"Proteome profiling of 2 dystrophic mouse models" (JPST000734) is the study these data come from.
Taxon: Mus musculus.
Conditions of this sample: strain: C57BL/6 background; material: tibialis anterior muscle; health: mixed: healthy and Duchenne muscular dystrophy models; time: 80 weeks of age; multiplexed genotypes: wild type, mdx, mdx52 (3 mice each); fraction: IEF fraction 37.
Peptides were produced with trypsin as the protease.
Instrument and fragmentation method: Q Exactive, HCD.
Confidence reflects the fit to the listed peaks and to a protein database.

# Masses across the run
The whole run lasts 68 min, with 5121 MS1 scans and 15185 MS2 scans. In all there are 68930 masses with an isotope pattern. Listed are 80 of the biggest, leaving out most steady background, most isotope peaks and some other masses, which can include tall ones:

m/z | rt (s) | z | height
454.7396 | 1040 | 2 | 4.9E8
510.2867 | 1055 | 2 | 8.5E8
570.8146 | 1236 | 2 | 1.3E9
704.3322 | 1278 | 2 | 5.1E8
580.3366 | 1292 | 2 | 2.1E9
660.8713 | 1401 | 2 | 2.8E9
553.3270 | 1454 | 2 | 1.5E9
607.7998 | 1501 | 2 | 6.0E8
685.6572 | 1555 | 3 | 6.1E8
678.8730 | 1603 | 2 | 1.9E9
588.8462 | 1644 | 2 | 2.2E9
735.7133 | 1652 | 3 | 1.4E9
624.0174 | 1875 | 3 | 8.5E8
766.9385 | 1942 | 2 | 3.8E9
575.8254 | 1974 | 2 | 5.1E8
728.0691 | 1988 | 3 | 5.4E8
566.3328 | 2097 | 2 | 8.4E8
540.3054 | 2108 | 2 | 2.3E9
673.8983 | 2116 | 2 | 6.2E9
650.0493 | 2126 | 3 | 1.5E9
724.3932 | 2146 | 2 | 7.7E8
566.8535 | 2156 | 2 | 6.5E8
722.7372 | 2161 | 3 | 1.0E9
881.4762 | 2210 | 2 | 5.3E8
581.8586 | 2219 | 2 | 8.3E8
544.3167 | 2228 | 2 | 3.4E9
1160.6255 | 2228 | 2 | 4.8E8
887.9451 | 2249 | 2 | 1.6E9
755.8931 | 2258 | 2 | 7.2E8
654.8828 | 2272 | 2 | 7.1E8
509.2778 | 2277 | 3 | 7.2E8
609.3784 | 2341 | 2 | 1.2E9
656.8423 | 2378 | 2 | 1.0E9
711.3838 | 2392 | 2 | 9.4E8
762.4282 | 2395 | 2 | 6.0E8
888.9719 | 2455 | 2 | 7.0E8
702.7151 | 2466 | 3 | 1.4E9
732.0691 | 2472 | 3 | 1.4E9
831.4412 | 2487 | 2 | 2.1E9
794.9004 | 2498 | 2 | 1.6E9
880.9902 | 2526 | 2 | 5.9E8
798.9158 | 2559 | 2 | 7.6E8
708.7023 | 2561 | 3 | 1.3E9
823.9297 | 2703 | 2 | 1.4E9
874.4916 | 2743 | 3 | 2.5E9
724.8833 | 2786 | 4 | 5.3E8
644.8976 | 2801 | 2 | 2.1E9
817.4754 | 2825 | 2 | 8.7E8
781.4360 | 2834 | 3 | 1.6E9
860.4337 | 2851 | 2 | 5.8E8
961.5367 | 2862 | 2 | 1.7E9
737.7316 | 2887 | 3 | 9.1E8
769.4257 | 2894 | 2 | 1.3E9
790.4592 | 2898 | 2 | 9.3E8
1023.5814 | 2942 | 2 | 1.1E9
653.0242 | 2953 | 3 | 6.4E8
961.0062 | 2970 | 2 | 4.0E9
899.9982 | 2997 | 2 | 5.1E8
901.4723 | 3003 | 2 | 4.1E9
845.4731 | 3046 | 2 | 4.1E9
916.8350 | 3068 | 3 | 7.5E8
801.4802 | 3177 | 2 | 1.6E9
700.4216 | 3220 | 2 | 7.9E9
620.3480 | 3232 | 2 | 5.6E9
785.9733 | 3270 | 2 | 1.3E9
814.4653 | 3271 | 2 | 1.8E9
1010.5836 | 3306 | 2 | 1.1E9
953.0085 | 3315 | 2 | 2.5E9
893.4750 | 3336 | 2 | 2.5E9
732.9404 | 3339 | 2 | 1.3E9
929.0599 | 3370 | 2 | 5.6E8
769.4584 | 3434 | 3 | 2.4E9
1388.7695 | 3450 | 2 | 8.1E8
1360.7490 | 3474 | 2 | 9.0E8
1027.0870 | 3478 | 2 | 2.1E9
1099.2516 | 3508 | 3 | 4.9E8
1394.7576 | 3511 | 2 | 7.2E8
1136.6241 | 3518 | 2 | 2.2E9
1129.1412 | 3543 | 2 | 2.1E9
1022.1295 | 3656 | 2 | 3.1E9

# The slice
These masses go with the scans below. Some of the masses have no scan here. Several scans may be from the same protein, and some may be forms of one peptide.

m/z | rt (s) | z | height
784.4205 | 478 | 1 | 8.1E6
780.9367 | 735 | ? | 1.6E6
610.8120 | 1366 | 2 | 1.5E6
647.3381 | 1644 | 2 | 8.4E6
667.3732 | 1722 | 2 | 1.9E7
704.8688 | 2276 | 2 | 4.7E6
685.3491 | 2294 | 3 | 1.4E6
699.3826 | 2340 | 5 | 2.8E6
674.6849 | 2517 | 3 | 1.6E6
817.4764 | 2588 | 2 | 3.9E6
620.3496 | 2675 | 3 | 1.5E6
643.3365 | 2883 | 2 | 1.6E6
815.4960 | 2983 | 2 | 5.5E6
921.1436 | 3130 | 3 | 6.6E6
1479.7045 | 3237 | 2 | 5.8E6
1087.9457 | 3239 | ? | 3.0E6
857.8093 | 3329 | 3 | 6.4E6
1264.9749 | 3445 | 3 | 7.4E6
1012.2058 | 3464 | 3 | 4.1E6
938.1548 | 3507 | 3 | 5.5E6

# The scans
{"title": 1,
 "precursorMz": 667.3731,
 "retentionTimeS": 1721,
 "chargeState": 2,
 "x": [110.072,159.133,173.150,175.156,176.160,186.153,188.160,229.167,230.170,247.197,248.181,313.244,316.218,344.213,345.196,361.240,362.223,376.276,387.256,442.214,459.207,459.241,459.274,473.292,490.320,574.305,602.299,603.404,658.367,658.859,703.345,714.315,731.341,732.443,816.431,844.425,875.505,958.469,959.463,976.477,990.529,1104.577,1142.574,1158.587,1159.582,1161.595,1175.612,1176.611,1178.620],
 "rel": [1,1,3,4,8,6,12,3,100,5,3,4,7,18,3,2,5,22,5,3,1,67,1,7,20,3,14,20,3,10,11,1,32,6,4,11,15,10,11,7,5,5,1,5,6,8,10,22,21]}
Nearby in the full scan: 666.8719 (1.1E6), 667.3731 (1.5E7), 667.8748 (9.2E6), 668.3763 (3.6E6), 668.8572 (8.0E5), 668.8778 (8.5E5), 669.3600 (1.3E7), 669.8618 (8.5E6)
Plausible peptides:
- (tmt)-NDE(me)ELNK(tmt): 0.90
Ions assigned:
| m/z | ion |
|---|---|
| 376.276 | y1 |
| 490.320 | y2 |
| 603.404 | y3 |
| 732.443 | y4 |
| 875.505 | y5 |
| 990.529 | y6 |
| 344.213 | b1 |
| 459.241 | b2 |
| 602.299 | b3 |
| 731.341 | b4 |
| 844.425 | b5 |
| 958.469 | b6 |
| 473.292 | y2-NH3 |
| 442.214 | b2-NH3 |
| 714.315 | b4-NH3 |
| 316.218 | a1 |
| 574.305 | a3 |
| 703.345 | a4 |
| 816.431 | a5 |
| 658.367 | precursor-H2O++ |
| 658.859 | precursor-NH3++ |
| 230.170 | cleaved tag |

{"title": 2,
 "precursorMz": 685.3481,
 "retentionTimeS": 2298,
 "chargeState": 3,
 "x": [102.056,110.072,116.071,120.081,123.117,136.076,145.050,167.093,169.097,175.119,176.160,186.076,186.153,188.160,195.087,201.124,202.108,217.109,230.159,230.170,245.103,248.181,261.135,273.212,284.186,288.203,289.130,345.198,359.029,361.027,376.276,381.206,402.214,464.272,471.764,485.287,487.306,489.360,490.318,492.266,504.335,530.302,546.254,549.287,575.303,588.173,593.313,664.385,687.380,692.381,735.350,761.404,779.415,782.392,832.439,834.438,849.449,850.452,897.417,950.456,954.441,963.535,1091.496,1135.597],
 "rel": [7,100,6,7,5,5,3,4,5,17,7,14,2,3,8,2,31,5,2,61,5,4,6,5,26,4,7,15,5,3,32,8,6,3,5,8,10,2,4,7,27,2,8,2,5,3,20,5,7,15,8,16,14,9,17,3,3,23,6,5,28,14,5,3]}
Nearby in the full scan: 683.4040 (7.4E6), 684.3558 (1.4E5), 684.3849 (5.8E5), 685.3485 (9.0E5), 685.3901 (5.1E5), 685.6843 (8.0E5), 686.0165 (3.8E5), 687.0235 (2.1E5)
Plausible peptides:
- (tmt)-DFTVSALHGDM(diox)DQK(tmt): 0.90
Ions assigned:
| m/z | ion |
|---|---|
| 376.276 | y1 |
| 504.335 | y2 |
| 782.392 | y4 |
| 897.417 | y5 |
| 954.441 | y6 |
| 1091.496 | y7 |
| 546.254 | y7++ |
| 345.198 | b1 |
| 492.266 | b2 |
| 593.313 | b3 |
| 692.381 | b4 |
| 779.415 | b5 |
| 850.452 | b6 |
| 963.535 | b7 |
| 487.306 | y2-NH3 |
| 575.303 | b3-H2O |
| 761.404 | b5-H2O |
| 832.439 | b6-H2O |
| 464.272 | a2 |
| 664.385 | a4 |
| 167.093 | int. HG-CO |
| 195.087 | int. HG |
| 201.124 | int. TV |
| 110.072 | immonium H |
| 120.081 | immonium F |
| 230.170 | cleaved tag |

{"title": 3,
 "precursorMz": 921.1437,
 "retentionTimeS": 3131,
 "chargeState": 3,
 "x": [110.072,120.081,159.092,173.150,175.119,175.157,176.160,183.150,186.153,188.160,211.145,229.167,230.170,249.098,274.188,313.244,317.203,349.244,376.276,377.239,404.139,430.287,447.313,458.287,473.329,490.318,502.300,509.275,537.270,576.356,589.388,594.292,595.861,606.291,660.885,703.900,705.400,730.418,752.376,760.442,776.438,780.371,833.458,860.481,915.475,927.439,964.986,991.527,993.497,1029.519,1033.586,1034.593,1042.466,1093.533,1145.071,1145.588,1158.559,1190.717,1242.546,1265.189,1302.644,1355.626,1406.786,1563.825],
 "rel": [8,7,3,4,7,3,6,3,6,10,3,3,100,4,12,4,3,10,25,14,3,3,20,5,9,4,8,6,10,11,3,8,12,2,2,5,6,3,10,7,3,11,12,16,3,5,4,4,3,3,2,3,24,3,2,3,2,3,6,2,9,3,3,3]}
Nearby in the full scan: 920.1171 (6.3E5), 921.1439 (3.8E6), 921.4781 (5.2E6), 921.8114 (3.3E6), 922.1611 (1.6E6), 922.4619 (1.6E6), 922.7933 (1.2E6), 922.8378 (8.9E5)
Plausible peptides:
- (tmt)-FC(cam)GWFDAELSEK(tmt)GAEEAK(tmt): 0.99
Ions assigned:
| m/z | ion |
|---|---|
| 376.276 | y1 |
| 447.313 | y2 |
| 576.356 | y3 |
| 705.400 | y4 |
| 776.438 | y5 |
| 833.458 | y6 |
| 1190.717 | y7 |
| 595.861 | y7++ |
| 1406.786 | y9 |
| 703.900 | y9++ |
| 760.442 | y10++ |
| 860.481 | y12++ |
| 991.527 | y14++ |
| 377.239 | b1 |
| 537.270 | b2 |
| 594.292 | b3 |
| 780.371 | b4 |
| 927.439 | b5 |
| 1042.466 | b6 |
| 1242.546 | b8 |
| 1355.626 | b9 |
| 964.986 | b12++ |
| 993.497 | b13++ |
| 1093.533 | b15++ |
| 430.287 | y2-NH3 |
| 349.244 | a1 |
| 509.275 | a2 |
| 752.376 | a4 |
| 915.475 | precursor-NH3+++ |
| 404.139 | int. C(cam)GW |
| 120.081 | immonium F |
| 159.092 | immonium W |
| 230.170 | cleaved tag |

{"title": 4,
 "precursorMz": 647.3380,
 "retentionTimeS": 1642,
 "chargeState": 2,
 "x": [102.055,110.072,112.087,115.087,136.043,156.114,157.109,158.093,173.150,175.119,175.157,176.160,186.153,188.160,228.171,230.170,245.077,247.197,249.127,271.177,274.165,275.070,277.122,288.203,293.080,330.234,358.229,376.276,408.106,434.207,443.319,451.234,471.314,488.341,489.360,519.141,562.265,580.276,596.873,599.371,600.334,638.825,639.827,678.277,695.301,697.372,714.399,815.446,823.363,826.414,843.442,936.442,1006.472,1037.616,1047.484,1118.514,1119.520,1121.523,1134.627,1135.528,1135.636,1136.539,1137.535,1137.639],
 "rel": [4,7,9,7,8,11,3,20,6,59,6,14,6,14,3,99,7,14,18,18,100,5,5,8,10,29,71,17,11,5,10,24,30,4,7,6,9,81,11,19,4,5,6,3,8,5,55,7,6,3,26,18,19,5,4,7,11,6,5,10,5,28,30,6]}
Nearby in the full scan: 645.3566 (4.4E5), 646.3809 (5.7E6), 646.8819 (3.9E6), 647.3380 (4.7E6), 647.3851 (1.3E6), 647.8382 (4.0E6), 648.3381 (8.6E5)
Plausible peptides:
- (tmt)-QLQDEM(diox)LR: 0.90
Ions assigned:
| m/z | ion |
|---|---|
| 175.119 | y1 |
| 288.203 | y2 |
| 451.234 | y3 |
| 580.276 | y4 |
| 695.301 | y5 |
| 823.363 | y6 |
| 936.442 | y7 |
| 358.229 | b1 |
| 471.314 | b2 |
| 599.371 | b3 |
| 714.399 | b4 |
| 843.442 | b5 |
| 1006.472 | b6 |
| 157.109 | y1-H2O |
| 158.093 | y1-NH3 |
| 271.177 | y2-NH3 |
| 434.207 | y3-NH3 |
| 562.265 | y4-H2O |
| 678.277 | y5-NH3 |
| 697.372 | b4-NH3 |
| 826.414 | b5-NH3 |
| 330.234 | a1 |
| 443.319 | a2 |
| 815.446 | a5 |
| 638.825 | precursor-NH3++ |
| 245.077 | int. DE |
| 249.127 | int. M(diox)L-CO |
| 275.070 | int. EM(diox)-H2O |
| 277.122 | int. M(diox)L |
| 293.080 | int. EM(diox) |
| 408.106 | int. DEM(diox) |
| 102.055 | immonium E |
| 112.087 | immonium R-NH3 |
| 230.170 | cleaved tag |

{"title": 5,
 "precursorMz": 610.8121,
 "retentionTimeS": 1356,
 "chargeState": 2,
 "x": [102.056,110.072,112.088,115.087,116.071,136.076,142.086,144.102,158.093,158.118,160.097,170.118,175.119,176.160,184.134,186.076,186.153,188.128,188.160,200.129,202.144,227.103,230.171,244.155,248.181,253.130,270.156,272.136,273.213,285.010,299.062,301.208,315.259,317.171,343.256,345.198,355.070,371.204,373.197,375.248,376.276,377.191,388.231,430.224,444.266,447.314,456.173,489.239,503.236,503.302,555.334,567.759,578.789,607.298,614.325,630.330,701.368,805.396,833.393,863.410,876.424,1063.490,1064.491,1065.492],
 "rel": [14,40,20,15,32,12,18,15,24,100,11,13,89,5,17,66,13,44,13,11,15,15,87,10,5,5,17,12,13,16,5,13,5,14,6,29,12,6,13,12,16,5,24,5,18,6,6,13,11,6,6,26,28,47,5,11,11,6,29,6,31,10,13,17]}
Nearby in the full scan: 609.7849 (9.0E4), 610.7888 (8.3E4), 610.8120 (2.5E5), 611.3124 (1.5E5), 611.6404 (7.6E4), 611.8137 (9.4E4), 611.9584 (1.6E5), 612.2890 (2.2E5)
Plausible peptides:
- (tmt)-DVM(diox)PEVNR: 0.90
Ions assigned:
| m/z | ion |
|---|---|
| 175.119 | y1 |
| 388.231 | y3 |
| 614.325 | y5 |
| 876.424 | y7 |
| 345.198 | b1 |
| 444.266 | b2 |
| 607.298 | b3 |
| 833.393 | b5 |
| 158.093 | y1-NH3 |
| 272.136 | y2-NH3 |
| 371.204 | y3-NH3 |
| 805.396 | a5 |
| 102.056 | immonium E |
| 112.088 | immonium R-NH3 |
| 230.171 | cleaved tag |

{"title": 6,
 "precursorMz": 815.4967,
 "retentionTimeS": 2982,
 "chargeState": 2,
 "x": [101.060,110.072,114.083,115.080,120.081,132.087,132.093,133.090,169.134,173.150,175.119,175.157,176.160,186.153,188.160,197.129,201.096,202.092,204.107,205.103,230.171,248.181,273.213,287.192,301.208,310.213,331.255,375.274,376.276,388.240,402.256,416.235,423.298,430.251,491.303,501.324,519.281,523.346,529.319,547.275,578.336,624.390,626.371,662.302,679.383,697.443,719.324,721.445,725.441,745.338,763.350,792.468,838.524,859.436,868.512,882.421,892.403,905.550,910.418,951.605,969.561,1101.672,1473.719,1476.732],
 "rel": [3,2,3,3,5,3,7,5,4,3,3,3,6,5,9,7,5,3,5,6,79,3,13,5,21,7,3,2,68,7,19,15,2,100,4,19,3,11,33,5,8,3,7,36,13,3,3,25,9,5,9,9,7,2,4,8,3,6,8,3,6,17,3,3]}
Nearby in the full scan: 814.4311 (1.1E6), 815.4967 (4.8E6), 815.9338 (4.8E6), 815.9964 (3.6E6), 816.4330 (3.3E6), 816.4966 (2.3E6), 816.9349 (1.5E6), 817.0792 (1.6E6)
Plausible peptides:
- (tmt)-AEVPVLLTSDK(tmt): 0.99
Ions assigned:
| m/z | ion |
|---|---|
| 376.276 | y1 |
| 491.303 | y2 |
| 578.336 | y3 |
| 679.383 | y4 |
| 792.468 | y5 |
| 905.550 | y6 |
| 1101.672 | y8 |
| 301.208 | b1 |
| 430.251 | b2 |
| 529.319 | b3 |
| 626.371 | b4 |
| 725.441 | b5 |
| 838.524 | b6 |
| 951.605 | b7 |
| 273.213 | a1 |
| 402.256 | a2 |
| 501.324 | a3 |
| 697.443 | a5 |
| 169.134 | int. VP-CO |
| 197.129 | int. VP |
| 310.213 | int. PVL |
| 423.298 | int. PVLL |
| 230.171 | cleaved tag |
Probably co-isolated: (tmt)-GEMDTFPTFK(tmt) [z=2] - b2 416.235, y2 523.346, b3 547.275, y3 624.390, b4 662.302, y4 721.445, b5 763.350, y5 868.512, b6 910.418, y6 969.561

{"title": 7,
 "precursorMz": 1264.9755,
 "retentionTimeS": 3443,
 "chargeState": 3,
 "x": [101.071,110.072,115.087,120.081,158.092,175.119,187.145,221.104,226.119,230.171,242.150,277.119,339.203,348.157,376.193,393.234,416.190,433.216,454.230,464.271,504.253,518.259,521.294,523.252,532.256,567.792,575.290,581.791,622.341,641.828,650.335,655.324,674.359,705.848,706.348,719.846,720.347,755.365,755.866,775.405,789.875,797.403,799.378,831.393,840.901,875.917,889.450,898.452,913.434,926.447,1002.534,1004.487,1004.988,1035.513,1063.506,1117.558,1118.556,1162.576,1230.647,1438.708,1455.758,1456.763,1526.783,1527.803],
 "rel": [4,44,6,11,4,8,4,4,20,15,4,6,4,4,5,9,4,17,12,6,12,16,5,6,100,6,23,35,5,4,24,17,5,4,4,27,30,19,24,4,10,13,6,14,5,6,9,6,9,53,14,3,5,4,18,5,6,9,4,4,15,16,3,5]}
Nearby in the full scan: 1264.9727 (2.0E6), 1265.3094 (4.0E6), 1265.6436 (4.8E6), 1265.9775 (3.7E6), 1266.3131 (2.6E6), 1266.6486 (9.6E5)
Plausible peptides:
- (tmt)-YAGEFEHVFEASTAGVTLQAPQLDINTVAAGGGSR: 0.99
Ions assigned:
| m/z | ion |
|---|---|
| 175.119 | y1 |
| 376.193 | y4 |
| 433.216 | y5 |
| 504.253 | y6 |
| 575.290 | y7 |
| 674.359 | y8 |
| 775.405 | y9 |
| 889.450 | y10 |
| 1002.534 | y11 |
| 1117.558 | y12 |
| 1230.647 | y13 |
| 1455.758 | y15 |
| 1526.783 | y16 |
| 393.234 | b1 |
| 464.271 | b2 |
| 521.294 | b3 |
| 650.335 | b4 |
| 797.403 | b5 |
| 926.447 | b6 |
| 1063.506 | b7 |
| 532.256 | b7++ |
| 1162.576 | b8 |
| 581.791 | b8++ |
| 655.324 | b9++ |
| 719.846 | b10++ |
| 755.365 | b11++ |
| 913.434 | b15++ |
| 158.092 | y1-NH3 |
| 416.190 | y5-NH3 |
| 523.252 | b7-H2O++ |
| 789.875 | b12-H2O++ |
| 875.917 | b14-H2O++ |
| 1004.487 | b17-H2O++ |
| 622.341 | a4 |
| 898.452 | a6 |
| 1035.513 | a7 |
| 226.119 | int. PQ |
| 242.150 | int. LQ |
| 277.119 | int. EF |
| 339.203 | int. PQL |
| 348.157 | int. FEA |
| 454.230 | int. PQLD |
| 101.071 | immonium Q |
| 110.072 | immonium H |
| 120.081 | immonium F |
| 230.171 | cleaved tag |
| 720.347 | b10++ isotope |
| 755.866 | b11++ isotope |
| 1004.988 | b17-H2O++ isotope |
| 1118.556 | y12 isotope |
| 1456.763 | y15 isotope |

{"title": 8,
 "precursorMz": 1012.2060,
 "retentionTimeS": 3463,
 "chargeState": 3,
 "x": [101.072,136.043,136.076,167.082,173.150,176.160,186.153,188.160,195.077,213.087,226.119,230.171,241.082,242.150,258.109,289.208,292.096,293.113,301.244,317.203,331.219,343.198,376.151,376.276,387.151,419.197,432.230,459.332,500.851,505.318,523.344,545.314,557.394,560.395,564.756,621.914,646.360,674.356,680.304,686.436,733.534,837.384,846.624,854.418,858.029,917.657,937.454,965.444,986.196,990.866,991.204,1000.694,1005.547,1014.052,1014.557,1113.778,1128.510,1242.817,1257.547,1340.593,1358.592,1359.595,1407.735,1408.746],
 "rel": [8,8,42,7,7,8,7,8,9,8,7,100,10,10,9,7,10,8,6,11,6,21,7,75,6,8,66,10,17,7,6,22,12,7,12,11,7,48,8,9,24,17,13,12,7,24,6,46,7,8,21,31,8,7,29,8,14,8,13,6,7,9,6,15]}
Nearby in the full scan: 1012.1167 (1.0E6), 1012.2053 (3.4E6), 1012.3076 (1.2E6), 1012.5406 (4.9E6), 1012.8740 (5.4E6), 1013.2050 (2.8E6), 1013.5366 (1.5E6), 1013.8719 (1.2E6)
Plausible peptides:
- (tmt)-SDLEM(diox)QYETLQEELM(ox)ALK(tmt)K(tmt): 0.90
Ions assigned:
| m/z | ion |
|---|---|
| 376.276 | y1 |
| 733.534 | y2 |
| 846.624 | y3 |
| 917.657 | y4 |
| 459.332 | y4++ |
| 317.203 | b1 |
| 432.230 | b2 |
| 545.314 | b3 |
| 674.356 | b4 |
| 837.384 | b5 |
| 965.444 | b6 |
| 1128.510 | b7 |
| 1257.547 | b8 |
| 1358.592 | b9 |
| 1000.694 | y5-CH4SO |
| 1113.778 | y6-CH4SO |
| 1242.817 | y7-CH4SO |
| 1340.593 | b9-H2O |
| 289.208 | a1 |
| 646.360 | a4 |
| 937.454 | a6 |
| 990.866 | precursor-CH4SO+++ |
| 242.150 | int. LQ |
| 258.109 | int. QE |
| 292.096 | int. M(diox)Q |
| 293.113 | int. YE |
| 343.198 | int. TLQ |
| 387.151 | int. QEE |
| 101.072 | immonium Q |
| 136.076 | immonium Y |
| 230.171 | cleaved tag |
| 991.204 | precursor-CH4SO+++ isotope |
| 1359.595 | b9 isotope |

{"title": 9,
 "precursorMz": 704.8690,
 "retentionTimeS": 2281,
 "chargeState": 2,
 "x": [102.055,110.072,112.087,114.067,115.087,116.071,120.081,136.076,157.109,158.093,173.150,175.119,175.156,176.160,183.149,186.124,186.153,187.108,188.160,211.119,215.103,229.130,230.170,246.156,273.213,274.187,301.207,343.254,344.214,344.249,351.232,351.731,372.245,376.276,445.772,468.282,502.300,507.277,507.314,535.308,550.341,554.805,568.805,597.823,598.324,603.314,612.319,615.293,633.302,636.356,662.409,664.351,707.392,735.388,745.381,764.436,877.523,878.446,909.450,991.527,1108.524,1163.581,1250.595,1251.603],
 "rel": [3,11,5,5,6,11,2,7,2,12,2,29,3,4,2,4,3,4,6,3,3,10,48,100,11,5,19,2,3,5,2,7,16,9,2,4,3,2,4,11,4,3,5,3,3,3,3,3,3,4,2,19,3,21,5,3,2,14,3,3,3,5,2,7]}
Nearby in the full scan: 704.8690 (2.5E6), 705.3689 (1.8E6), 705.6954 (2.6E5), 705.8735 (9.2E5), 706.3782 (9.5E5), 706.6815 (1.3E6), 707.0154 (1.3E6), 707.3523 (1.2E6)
Plausible peptides:
- (tmt)-AAYEAE(me)LGDAR: 0.90
Ions assigned:
| m/z | ion |
|---|---|
| 175.119 | y1 |
| 246.156 | y2 |
| 745.381 | y7 |
| 1108.524 | y10 |
| 301.207 | b1 |
| 372.245 | b2 |
| 535.308 | b3 |
| 664.351 | b4 |
| 735.388 | b5 |
| 878.446 | b6 |
| 991.527 | b7 |
| 1163.581 | b9 |
| 157.109 | y1-H2O |
| 158.093 | y1-NH3 |
| 229.130 | y2-NH3 |
| 273.213 | a1 |
| 344.249 | a2 |
| 507.314 | a3 |
| 636.356 | a4 |
| 707.392 | a5 |
| 187.108 | int. AE(me)-CO |
| 215.103 | int. AE(me) |
| 102.055 | immonium E |
| 112.087 | immonium R-NH3 |
| 136.076 | immonium Y |
| 230.170 | cleaved tag |

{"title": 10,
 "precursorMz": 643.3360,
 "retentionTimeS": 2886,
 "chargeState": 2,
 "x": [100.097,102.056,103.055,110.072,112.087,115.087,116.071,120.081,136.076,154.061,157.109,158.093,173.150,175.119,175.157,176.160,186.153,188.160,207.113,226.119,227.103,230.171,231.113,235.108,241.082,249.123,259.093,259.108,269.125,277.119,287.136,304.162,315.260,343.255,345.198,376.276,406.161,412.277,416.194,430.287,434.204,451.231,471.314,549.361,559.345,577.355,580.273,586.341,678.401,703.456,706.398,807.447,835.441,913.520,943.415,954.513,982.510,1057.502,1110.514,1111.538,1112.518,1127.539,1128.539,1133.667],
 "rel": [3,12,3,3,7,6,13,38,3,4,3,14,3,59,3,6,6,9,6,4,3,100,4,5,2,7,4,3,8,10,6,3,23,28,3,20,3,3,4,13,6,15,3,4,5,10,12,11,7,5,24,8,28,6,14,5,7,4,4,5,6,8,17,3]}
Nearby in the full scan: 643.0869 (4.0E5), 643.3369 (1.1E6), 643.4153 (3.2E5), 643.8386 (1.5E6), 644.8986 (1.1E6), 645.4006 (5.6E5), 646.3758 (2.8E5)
Plausible peptides:
- (tmt)-ISFEEFER: 0.99
Ions assigned:
| m/z | ion |
|---|---|
| 175.119 | y1 |
| 304.162 | y2 |
| 451.231 | y3 |
| 580.273 | y4 |
| 943.415 | y7 |
| 343.255 | b1 |
| 430.287 | b2 |
| 577.355 | b3 |
| 706.398 | b4 |
| 835.441 | b5 |
| 982.510 | b6 |
| 157.109 | y1-H2O |
| 158.093 | y1-NH3 |
| 287.136 | y2-NH3 |
| 434.204 | y3-NH3 |
| 412.277 | b2-H2O |
| 559.345 | b3-H2O |
| 315.260 | a1 |
| 549.361 | a3 |
| 678.401 | a4 |
| 807.447 | a5 |
| 954.513 | a6 |
| 207.113 | int. SF-CO |
| 235.108 | int. SF |
| 241.082 | int. EE-H2O |
| 249.123 | int. FE-CO |
| 259.093 | int. EE |
| 259.108 | int. FE-H2O |
| 277.119 | int. FE |
| 406.161 | int. FEE |
| 102.056 | immonium E |
| 112.087 | immonium R-NH3 |
| 120.081 | immonium F |
| 230.171 | cleaved tag |

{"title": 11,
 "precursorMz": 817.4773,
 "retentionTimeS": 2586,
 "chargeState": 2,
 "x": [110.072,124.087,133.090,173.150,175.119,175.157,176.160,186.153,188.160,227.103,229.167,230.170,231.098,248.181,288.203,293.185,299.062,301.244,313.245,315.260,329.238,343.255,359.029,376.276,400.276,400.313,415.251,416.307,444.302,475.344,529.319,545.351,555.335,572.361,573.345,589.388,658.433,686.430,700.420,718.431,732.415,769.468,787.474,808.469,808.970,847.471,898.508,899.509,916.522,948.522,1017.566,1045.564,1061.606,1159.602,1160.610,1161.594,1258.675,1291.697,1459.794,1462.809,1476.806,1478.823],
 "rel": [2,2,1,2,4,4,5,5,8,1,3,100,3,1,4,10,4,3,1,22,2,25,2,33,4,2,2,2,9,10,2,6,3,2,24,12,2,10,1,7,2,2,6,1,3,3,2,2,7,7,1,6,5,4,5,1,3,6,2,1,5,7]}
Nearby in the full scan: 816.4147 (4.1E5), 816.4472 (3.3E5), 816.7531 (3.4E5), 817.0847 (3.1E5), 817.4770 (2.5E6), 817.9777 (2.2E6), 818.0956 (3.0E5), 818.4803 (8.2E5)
Plausible peptides:
- (tmt)-ITELTEENVK(tmt): 0.99
Ions assigned:
| m/z | ion |
|---|---|
| 376.276 | y1 |
| 475.344 | y2 |
| 589.388 | y3 |
| 718.431 | y4 |
| 847.471 | y5 |
| 948.522 | y6 |
| 1061.606 | y7 |
| 1291.697 | y9 |
| 343.255 | b1 |
| 444.302 | b2 |
| 573.345 | b3 |
| 686.430 | b4 |
| 787.474 | b5 |
| 916.522 | b6 |
| 1045.564 | b7 |
| 1159.602 | b8 |
| 1258.675 | b9 |
| 572.361 | y3-NH3 |
| 700.420 | y4-H2O |
| 555.335 | b3-H2O |
| 769.468 | b5-H2O |
| 898.508 | b6-H2O |
| 315.260 | a1 |
| 416.307 | a2 |
| 545.351 | a3 |
| 658.433 | a4 |
| 1017.566 | a7 |
| 808.469 | precursor-H2O++ |
| 808.970 | precursor-NH3++ |
| 231.098 | int. TE |
| 230.170 | cleaved tag |
| 899.509 | b6-H2O isotope |
| 1160.610 | b8 isotope |

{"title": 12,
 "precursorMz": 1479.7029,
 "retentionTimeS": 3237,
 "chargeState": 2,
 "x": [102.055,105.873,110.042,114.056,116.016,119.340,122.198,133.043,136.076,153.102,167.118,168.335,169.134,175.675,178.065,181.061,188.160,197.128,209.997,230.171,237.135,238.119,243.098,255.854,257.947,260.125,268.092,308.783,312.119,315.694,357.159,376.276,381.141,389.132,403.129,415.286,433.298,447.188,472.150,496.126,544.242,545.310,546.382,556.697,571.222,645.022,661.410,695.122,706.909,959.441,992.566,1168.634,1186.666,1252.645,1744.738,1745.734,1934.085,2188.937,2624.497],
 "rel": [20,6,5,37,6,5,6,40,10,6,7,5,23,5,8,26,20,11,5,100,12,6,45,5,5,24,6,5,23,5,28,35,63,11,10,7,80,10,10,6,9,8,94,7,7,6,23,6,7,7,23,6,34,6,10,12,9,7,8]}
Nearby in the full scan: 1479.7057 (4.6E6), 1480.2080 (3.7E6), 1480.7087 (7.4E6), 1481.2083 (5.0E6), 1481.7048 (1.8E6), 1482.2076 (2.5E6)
Plausible peptides:
- (ac)-AEC(cam)C(cam)VPVC(cam)PRPMC(cam)IPPPYADLGK(tmt): 0.90
Ions assigned:
| m/z | ion |
|---|---|
| 376.276 | y1 |
| 433.298 | y2 |
| 546.382 | y3 |
| 661.410 | y4 |
| 992.566 | y7 |
| 1186.666 | y9 |
| 114.056 | b1 |
| 243.098 | b2 |
| 403.129 | b3 |
| 415.286 | y2-H2O |
| 357.159 | int. C(cam)VP |
| 389.132 | int. PMC(cam) |
| 447.188 | int. PYAD |
| 544.242 | int. PPYAD |
| 102.055 | immonium E |
| 133.043 | immonium C(cam) |
| 136.076 | immonium Y |
| 230.171 | cleaved tag |

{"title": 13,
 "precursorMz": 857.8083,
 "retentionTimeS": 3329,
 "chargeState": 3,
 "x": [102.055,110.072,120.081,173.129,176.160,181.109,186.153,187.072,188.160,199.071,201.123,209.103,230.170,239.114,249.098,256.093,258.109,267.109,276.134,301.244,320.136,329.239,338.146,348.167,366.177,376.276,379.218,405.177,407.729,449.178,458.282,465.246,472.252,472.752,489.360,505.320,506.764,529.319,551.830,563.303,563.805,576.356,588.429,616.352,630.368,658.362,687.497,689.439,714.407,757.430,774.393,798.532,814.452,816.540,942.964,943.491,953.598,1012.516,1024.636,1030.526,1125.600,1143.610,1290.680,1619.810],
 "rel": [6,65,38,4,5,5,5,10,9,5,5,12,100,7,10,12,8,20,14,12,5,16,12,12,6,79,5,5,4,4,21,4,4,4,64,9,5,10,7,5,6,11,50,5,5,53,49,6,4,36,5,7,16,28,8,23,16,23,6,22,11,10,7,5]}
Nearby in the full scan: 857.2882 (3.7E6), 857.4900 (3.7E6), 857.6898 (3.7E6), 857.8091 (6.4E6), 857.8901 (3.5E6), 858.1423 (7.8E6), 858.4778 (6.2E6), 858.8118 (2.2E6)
Plausible peptides:
- (tmt)-VEAEVGESLFQEAHEVVLK(tmt): 0.99
Ions assigned:
| m/z | ion |
|---|---|
| 376.276 | y1 |
| 489.360 | y2 |
| 588.429 | y3 |
| 687.497 | y4 |
| 816.540 | y5 |
| 953.598 | y6 |
| 1024.636 | y7 |
| 329.239 | b1 |
| 458.282 | b2 |
| 529.319 | b3 |
| 658.362 | b4 |
| 757.430 | b5 |
| 814.452 | b6 |
| 943.491 | b7 |
| 1030.526 | b8 |
| 1143.610 | b9 |
| 1290.680 | b10 |
| 942.964 | b15++ |
| 798.532 | y5-H2O |
| 1012.516 | b8-H2O |
| 1125.600 | b9-H2O |
| 301.244 | a1 |
| 630.368 | a4 |
| 173.129 | int. SL-CO |
| 181.109 | int. AH-CO |
| 187.072 | int. GE |
| 201.123 | int. SL |
| 209.103 | int. AH |
| 239.114 | int. HE-CO |
| 249.098 | int. HE-H2O |
| 258.109 | int. QE |
| 267.109 | int. HE |
| 276.134 | int. FQ |
| 320.136 | int. EAH-H2O |
| 338.146 | int. EAH |
| 348.167 | int. HEV-H2O |
| 366.177 | int. HEV |
| 405.177 | int. FQE |
| 465.246 | int. HEVV |
| 102.055 | immonium E |
| 110.072 | immonium H |
| 120.081 | immonium F |
| 230.170 | cleaved tag |

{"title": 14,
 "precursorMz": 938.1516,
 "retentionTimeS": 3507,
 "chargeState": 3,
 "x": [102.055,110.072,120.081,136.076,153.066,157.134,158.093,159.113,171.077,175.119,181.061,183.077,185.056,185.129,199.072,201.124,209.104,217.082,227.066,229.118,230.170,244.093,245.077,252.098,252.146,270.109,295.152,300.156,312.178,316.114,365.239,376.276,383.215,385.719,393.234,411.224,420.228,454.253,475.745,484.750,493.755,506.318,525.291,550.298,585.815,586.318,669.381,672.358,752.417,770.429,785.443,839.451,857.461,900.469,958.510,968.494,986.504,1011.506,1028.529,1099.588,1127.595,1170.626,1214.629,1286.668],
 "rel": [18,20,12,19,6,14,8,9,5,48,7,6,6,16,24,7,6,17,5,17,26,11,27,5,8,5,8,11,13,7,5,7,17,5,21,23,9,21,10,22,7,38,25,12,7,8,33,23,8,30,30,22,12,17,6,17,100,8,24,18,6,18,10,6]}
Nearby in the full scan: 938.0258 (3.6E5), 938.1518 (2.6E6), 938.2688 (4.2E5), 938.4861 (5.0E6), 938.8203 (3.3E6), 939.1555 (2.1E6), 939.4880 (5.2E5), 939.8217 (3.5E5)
Plausible peptides:
- (tmt)-YLYTSEIALDEASVQDLFAAAHR: 0.99
Ions assigned:
| m/z | ion |
|---|---|
| 175.119 | y1 |
| 312.178 | y2 |
| 383.215 | y3 |
| 454.253 | y4 |
| 525.291 | y5 |
| 672.358 | y6 |
| 785.443 | y7 |
| 900.469 | y8 |
| 1028.529 | y9 |
| 1127.595 | y10 |
| 1214.629 | y11 |
| 393.234 | b1 |
| 506.318 | b2 |
| 669.381 | b3 |
| 770.429 | b4 |
| 857.461 | b5 |
| 986.504 | b6 |
| 1099.588 | b7 |
| 1170.626 | b8 |
| 158.093 | y1-NH3 |
| 295.152 | y2-NH3 |
| 1011.506 | y9-NH3 |
| 752.417 | b4-H2O |
| 839.451 | b5-H2O |
| 968.494 | b6-H2O |
| 365.239 | a1 |
| 958.510 | a6 |
| 157.134 | int. IA-CO |
| 185.129 | int. IA |
| 199.072 | int. SE-H2O |
| 201.124 | int. LD-CO |
| 209.104 | int. AH |
| 217.082 | int. SE |
| 227.066 | int. DE-H2O |
| 229.118 | int. LD |
| 244.093 | int. QD |
| 245.077 | int. DE |
| 300.156 | int. ALD |
| 316.114 | int. DEA |
| 102.055 | immonium E |
| 110.072 | immonium H |
| 120.081 | immonium F |
| 136.076 | immonium Y |
| 230.170 | cleaved tag |

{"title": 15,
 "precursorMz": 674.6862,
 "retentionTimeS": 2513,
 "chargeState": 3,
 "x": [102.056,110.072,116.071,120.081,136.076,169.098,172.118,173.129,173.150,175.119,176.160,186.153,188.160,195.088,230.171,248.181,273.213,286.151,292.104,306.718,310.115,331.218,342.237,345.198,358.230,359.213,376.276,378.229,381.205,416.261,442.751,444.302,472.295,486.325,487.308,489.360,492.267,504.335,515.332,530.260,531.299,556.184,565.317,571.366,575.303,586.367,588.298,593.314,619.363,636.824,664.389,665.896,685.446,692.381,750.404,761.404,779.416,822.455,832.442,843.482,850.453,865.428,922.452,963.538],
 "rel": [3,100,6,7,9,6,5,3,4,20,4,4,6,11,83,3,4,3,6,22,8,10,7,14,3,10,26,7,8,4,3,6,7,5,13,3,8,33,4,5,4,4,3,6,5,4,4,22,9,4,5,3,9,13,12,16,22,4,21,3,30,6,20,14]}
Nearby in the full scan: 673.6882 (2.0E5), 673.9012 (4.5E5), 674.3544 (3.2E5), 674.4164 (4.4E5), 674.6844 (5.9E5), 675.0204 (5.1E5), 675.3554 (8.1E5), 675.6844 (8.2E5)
Compared with scan 2, the neutral mass is about 31.99 Da lighter. Recurring here: scan 2's b2, b3, b4, b5, b6, b7, y1 and y2. Shifted by that mass, divided by the ion's charge: that scan's y4 to 750.404, y5 to 865.428, y6 to 922.452, y7++ to 530.260.
Plausible peptides:
- (tmt)-DFTVSALHGDMDQK(tmt): 0.99
Ions assigned:
| m/z | ion |
|---|---|
| 376.276 | y1 |
| 504.335 | y2 |
| 619.363 | y3 |
| 750.404 | y4 |
| 865.428 | y5 |
| 922.452 | y6 |
| 530.260 | y7++ |
| 345.198 | b1 |
| 492.267 | b2 |
| 593.314 | b3 |
| 692.381 | b4 |
| 779.416 | b5 |
| 850.453 | b6 |
| 963.538 | b7 |
| 636.824 | b10++ |
| 486.325 | y2-H2O |
| 487.308 | y2-NH3 |
| 575.303 | b3-H2O |
| 761.404 | b5-H2O |
| 832.442 | b6-H2O |
| 565.317 | a3 |
| 664.389 | a4 |
| 822.455 | a6 |
| 195.088 | int. HG |
| 310.115 | int. HGD |
| 110.072 | immonium H |
| 120.081 | immonium F |
| 230.171 | cleaved tag |

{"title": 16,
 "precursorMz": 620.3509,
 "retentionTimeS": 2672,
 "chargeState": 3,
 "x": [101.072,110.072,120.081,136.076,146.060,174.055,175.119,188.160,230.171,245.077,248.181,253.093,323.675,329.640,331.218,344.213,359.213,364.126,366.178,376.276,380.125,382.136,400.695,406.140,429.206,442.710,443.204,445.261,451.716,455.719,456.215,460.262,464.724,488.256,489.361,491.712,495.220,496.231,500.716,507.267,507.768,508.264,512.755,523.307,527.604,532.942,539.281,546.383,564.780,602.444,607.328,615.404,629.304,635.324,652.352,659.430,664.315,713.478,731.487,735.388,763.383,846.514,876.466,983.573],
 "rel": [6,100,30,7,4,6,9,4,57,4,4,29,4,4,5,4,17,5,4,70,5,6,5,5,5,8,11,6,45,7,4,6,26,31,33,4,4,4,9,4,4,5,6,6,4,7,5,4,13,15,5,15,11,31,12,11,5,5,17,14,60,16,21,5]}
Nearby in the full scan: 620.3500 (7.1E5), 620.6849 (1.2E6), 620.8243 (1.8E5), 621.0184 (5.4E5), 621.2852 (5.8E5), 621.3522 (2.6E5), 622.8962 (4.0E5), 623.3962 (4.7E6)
Plausible peptides:
- (tmt)-EEFQIHDELLK(tmt): 0.99
Ions assigned:
| m/z | ion |
|---|---|
| 376.276 | y1 |
| 489.361 | y2 |
| 602.444 | y3 |
| 731.487 | y4 |
| 846.514 | y5 |
| 983.573 | y6 |
| 359.213 | b1 |
| 488.256 | b2 |
| 635.324 | b3 |
| 763.383 | b4 |
| 876.466 | b5 |
| 507.267 | b6++ |
| 564.780 | b7++ |
| 629.304 | b8++ |
| 713.478 | y4-H2O |
| 331.218 | a1 |
| 460.262 | a2 |
| 607.328 | a3 |
| 735.388 | a4 |
| 245.077 | int. DE |
| 253.093 | int. HD |
| 364.126 | int. HDE-H2O |
| 366.178 | int. IHD |
| 382.136 | int. HDE |
| 495.220 | int. IHDE |
| 101.072 | immonium Q |
| 110.072 | immonium H |
| 120.081 | immonium F |
| 230.171 | cleaved tag |
| 507.768 | b6++ isotope |

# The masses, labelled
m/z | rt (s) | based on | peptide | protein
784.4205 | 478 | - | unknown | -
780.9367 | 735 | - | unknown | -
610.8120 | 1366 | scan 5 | (tmt)-DVM(diox)PEVNR | Gpi
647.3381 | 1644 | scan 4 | (tmt)-QLQDEM(diox)LR | Lmna
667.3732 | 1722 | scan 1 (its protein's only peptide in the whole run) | (tmt)-NDE(me)ELNK(tmt) | Hist2h2aa1 (or a close relative) (rests on one peptide)
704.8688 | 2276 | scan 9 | (tmt)-AAYEAE(me)LGDAR | Lmna
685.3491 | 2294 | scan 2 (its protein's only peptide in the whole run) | (tmt)-DFTVSALHGDM(diox)DQK(tmt) | Eif4a2 (rests on one peptide)
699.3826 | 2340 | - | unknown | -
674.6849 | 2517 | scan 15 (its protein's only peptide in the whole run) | (tmt)-DFTVSALHGDMDQK(tmt) | Eif4a2 (rests on one peptide)
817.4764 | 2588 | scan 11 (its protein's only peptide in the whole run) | (tmt)-ITELTEENVK(tmt) | Polr2c (rests on one peptide)
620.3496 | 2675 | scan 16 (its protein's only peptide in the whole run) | (tmt)-EEFQIHDELLK(tmt) | Pald1 (rests on one peptide)
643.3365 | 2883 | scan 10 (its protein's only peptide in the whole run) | (tmt)-ISFEEFER | Gtf3c3 (rests on one peptide)
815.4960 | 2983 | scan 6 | (tmt)-AEVPVLLTSDK(tmt) | Map4
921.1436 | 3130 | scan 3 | (tmt)-FC(cam)GWFDAELSEK(tmt)GAEEAK(tmt) | Pgam2
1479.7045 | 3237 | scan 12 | (ac)-AEC(cam)C(cam)VPVC(cam)PRPMC(cam)IPPPYADLGK(tmt) | Vdac2
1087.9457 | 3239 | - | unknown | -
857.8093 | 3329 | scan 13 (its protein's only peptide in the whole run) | (tmt)-VEAEVGESLFQEAHEVVLK(tmt) | Gstt3 (rests on one peptide)
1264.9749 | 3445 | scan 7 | (tmt)-YAGEFEHVFEASTAGVTLQAPQLDINTVAAGGGSR | Oplah
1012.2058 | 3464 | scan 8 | (tmt)-SDLEM(diox)QYETLQEELM(ox)ALK(tmt)K(tmt) | KRT9 of Homo sapiens (or a close relative), a contaminant
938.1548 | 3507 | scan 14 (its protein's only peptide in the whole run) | (tmt)-YLYTSEIALDEASVQDLFAAAHR | Klhl40 (rests on one peptide)

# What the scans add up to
- Scans 4 and 9: 2 peptides of Prelamin-A/C (Lmna, P48678). These scans cover residues 79-89 and 182-189 of its 665 residues.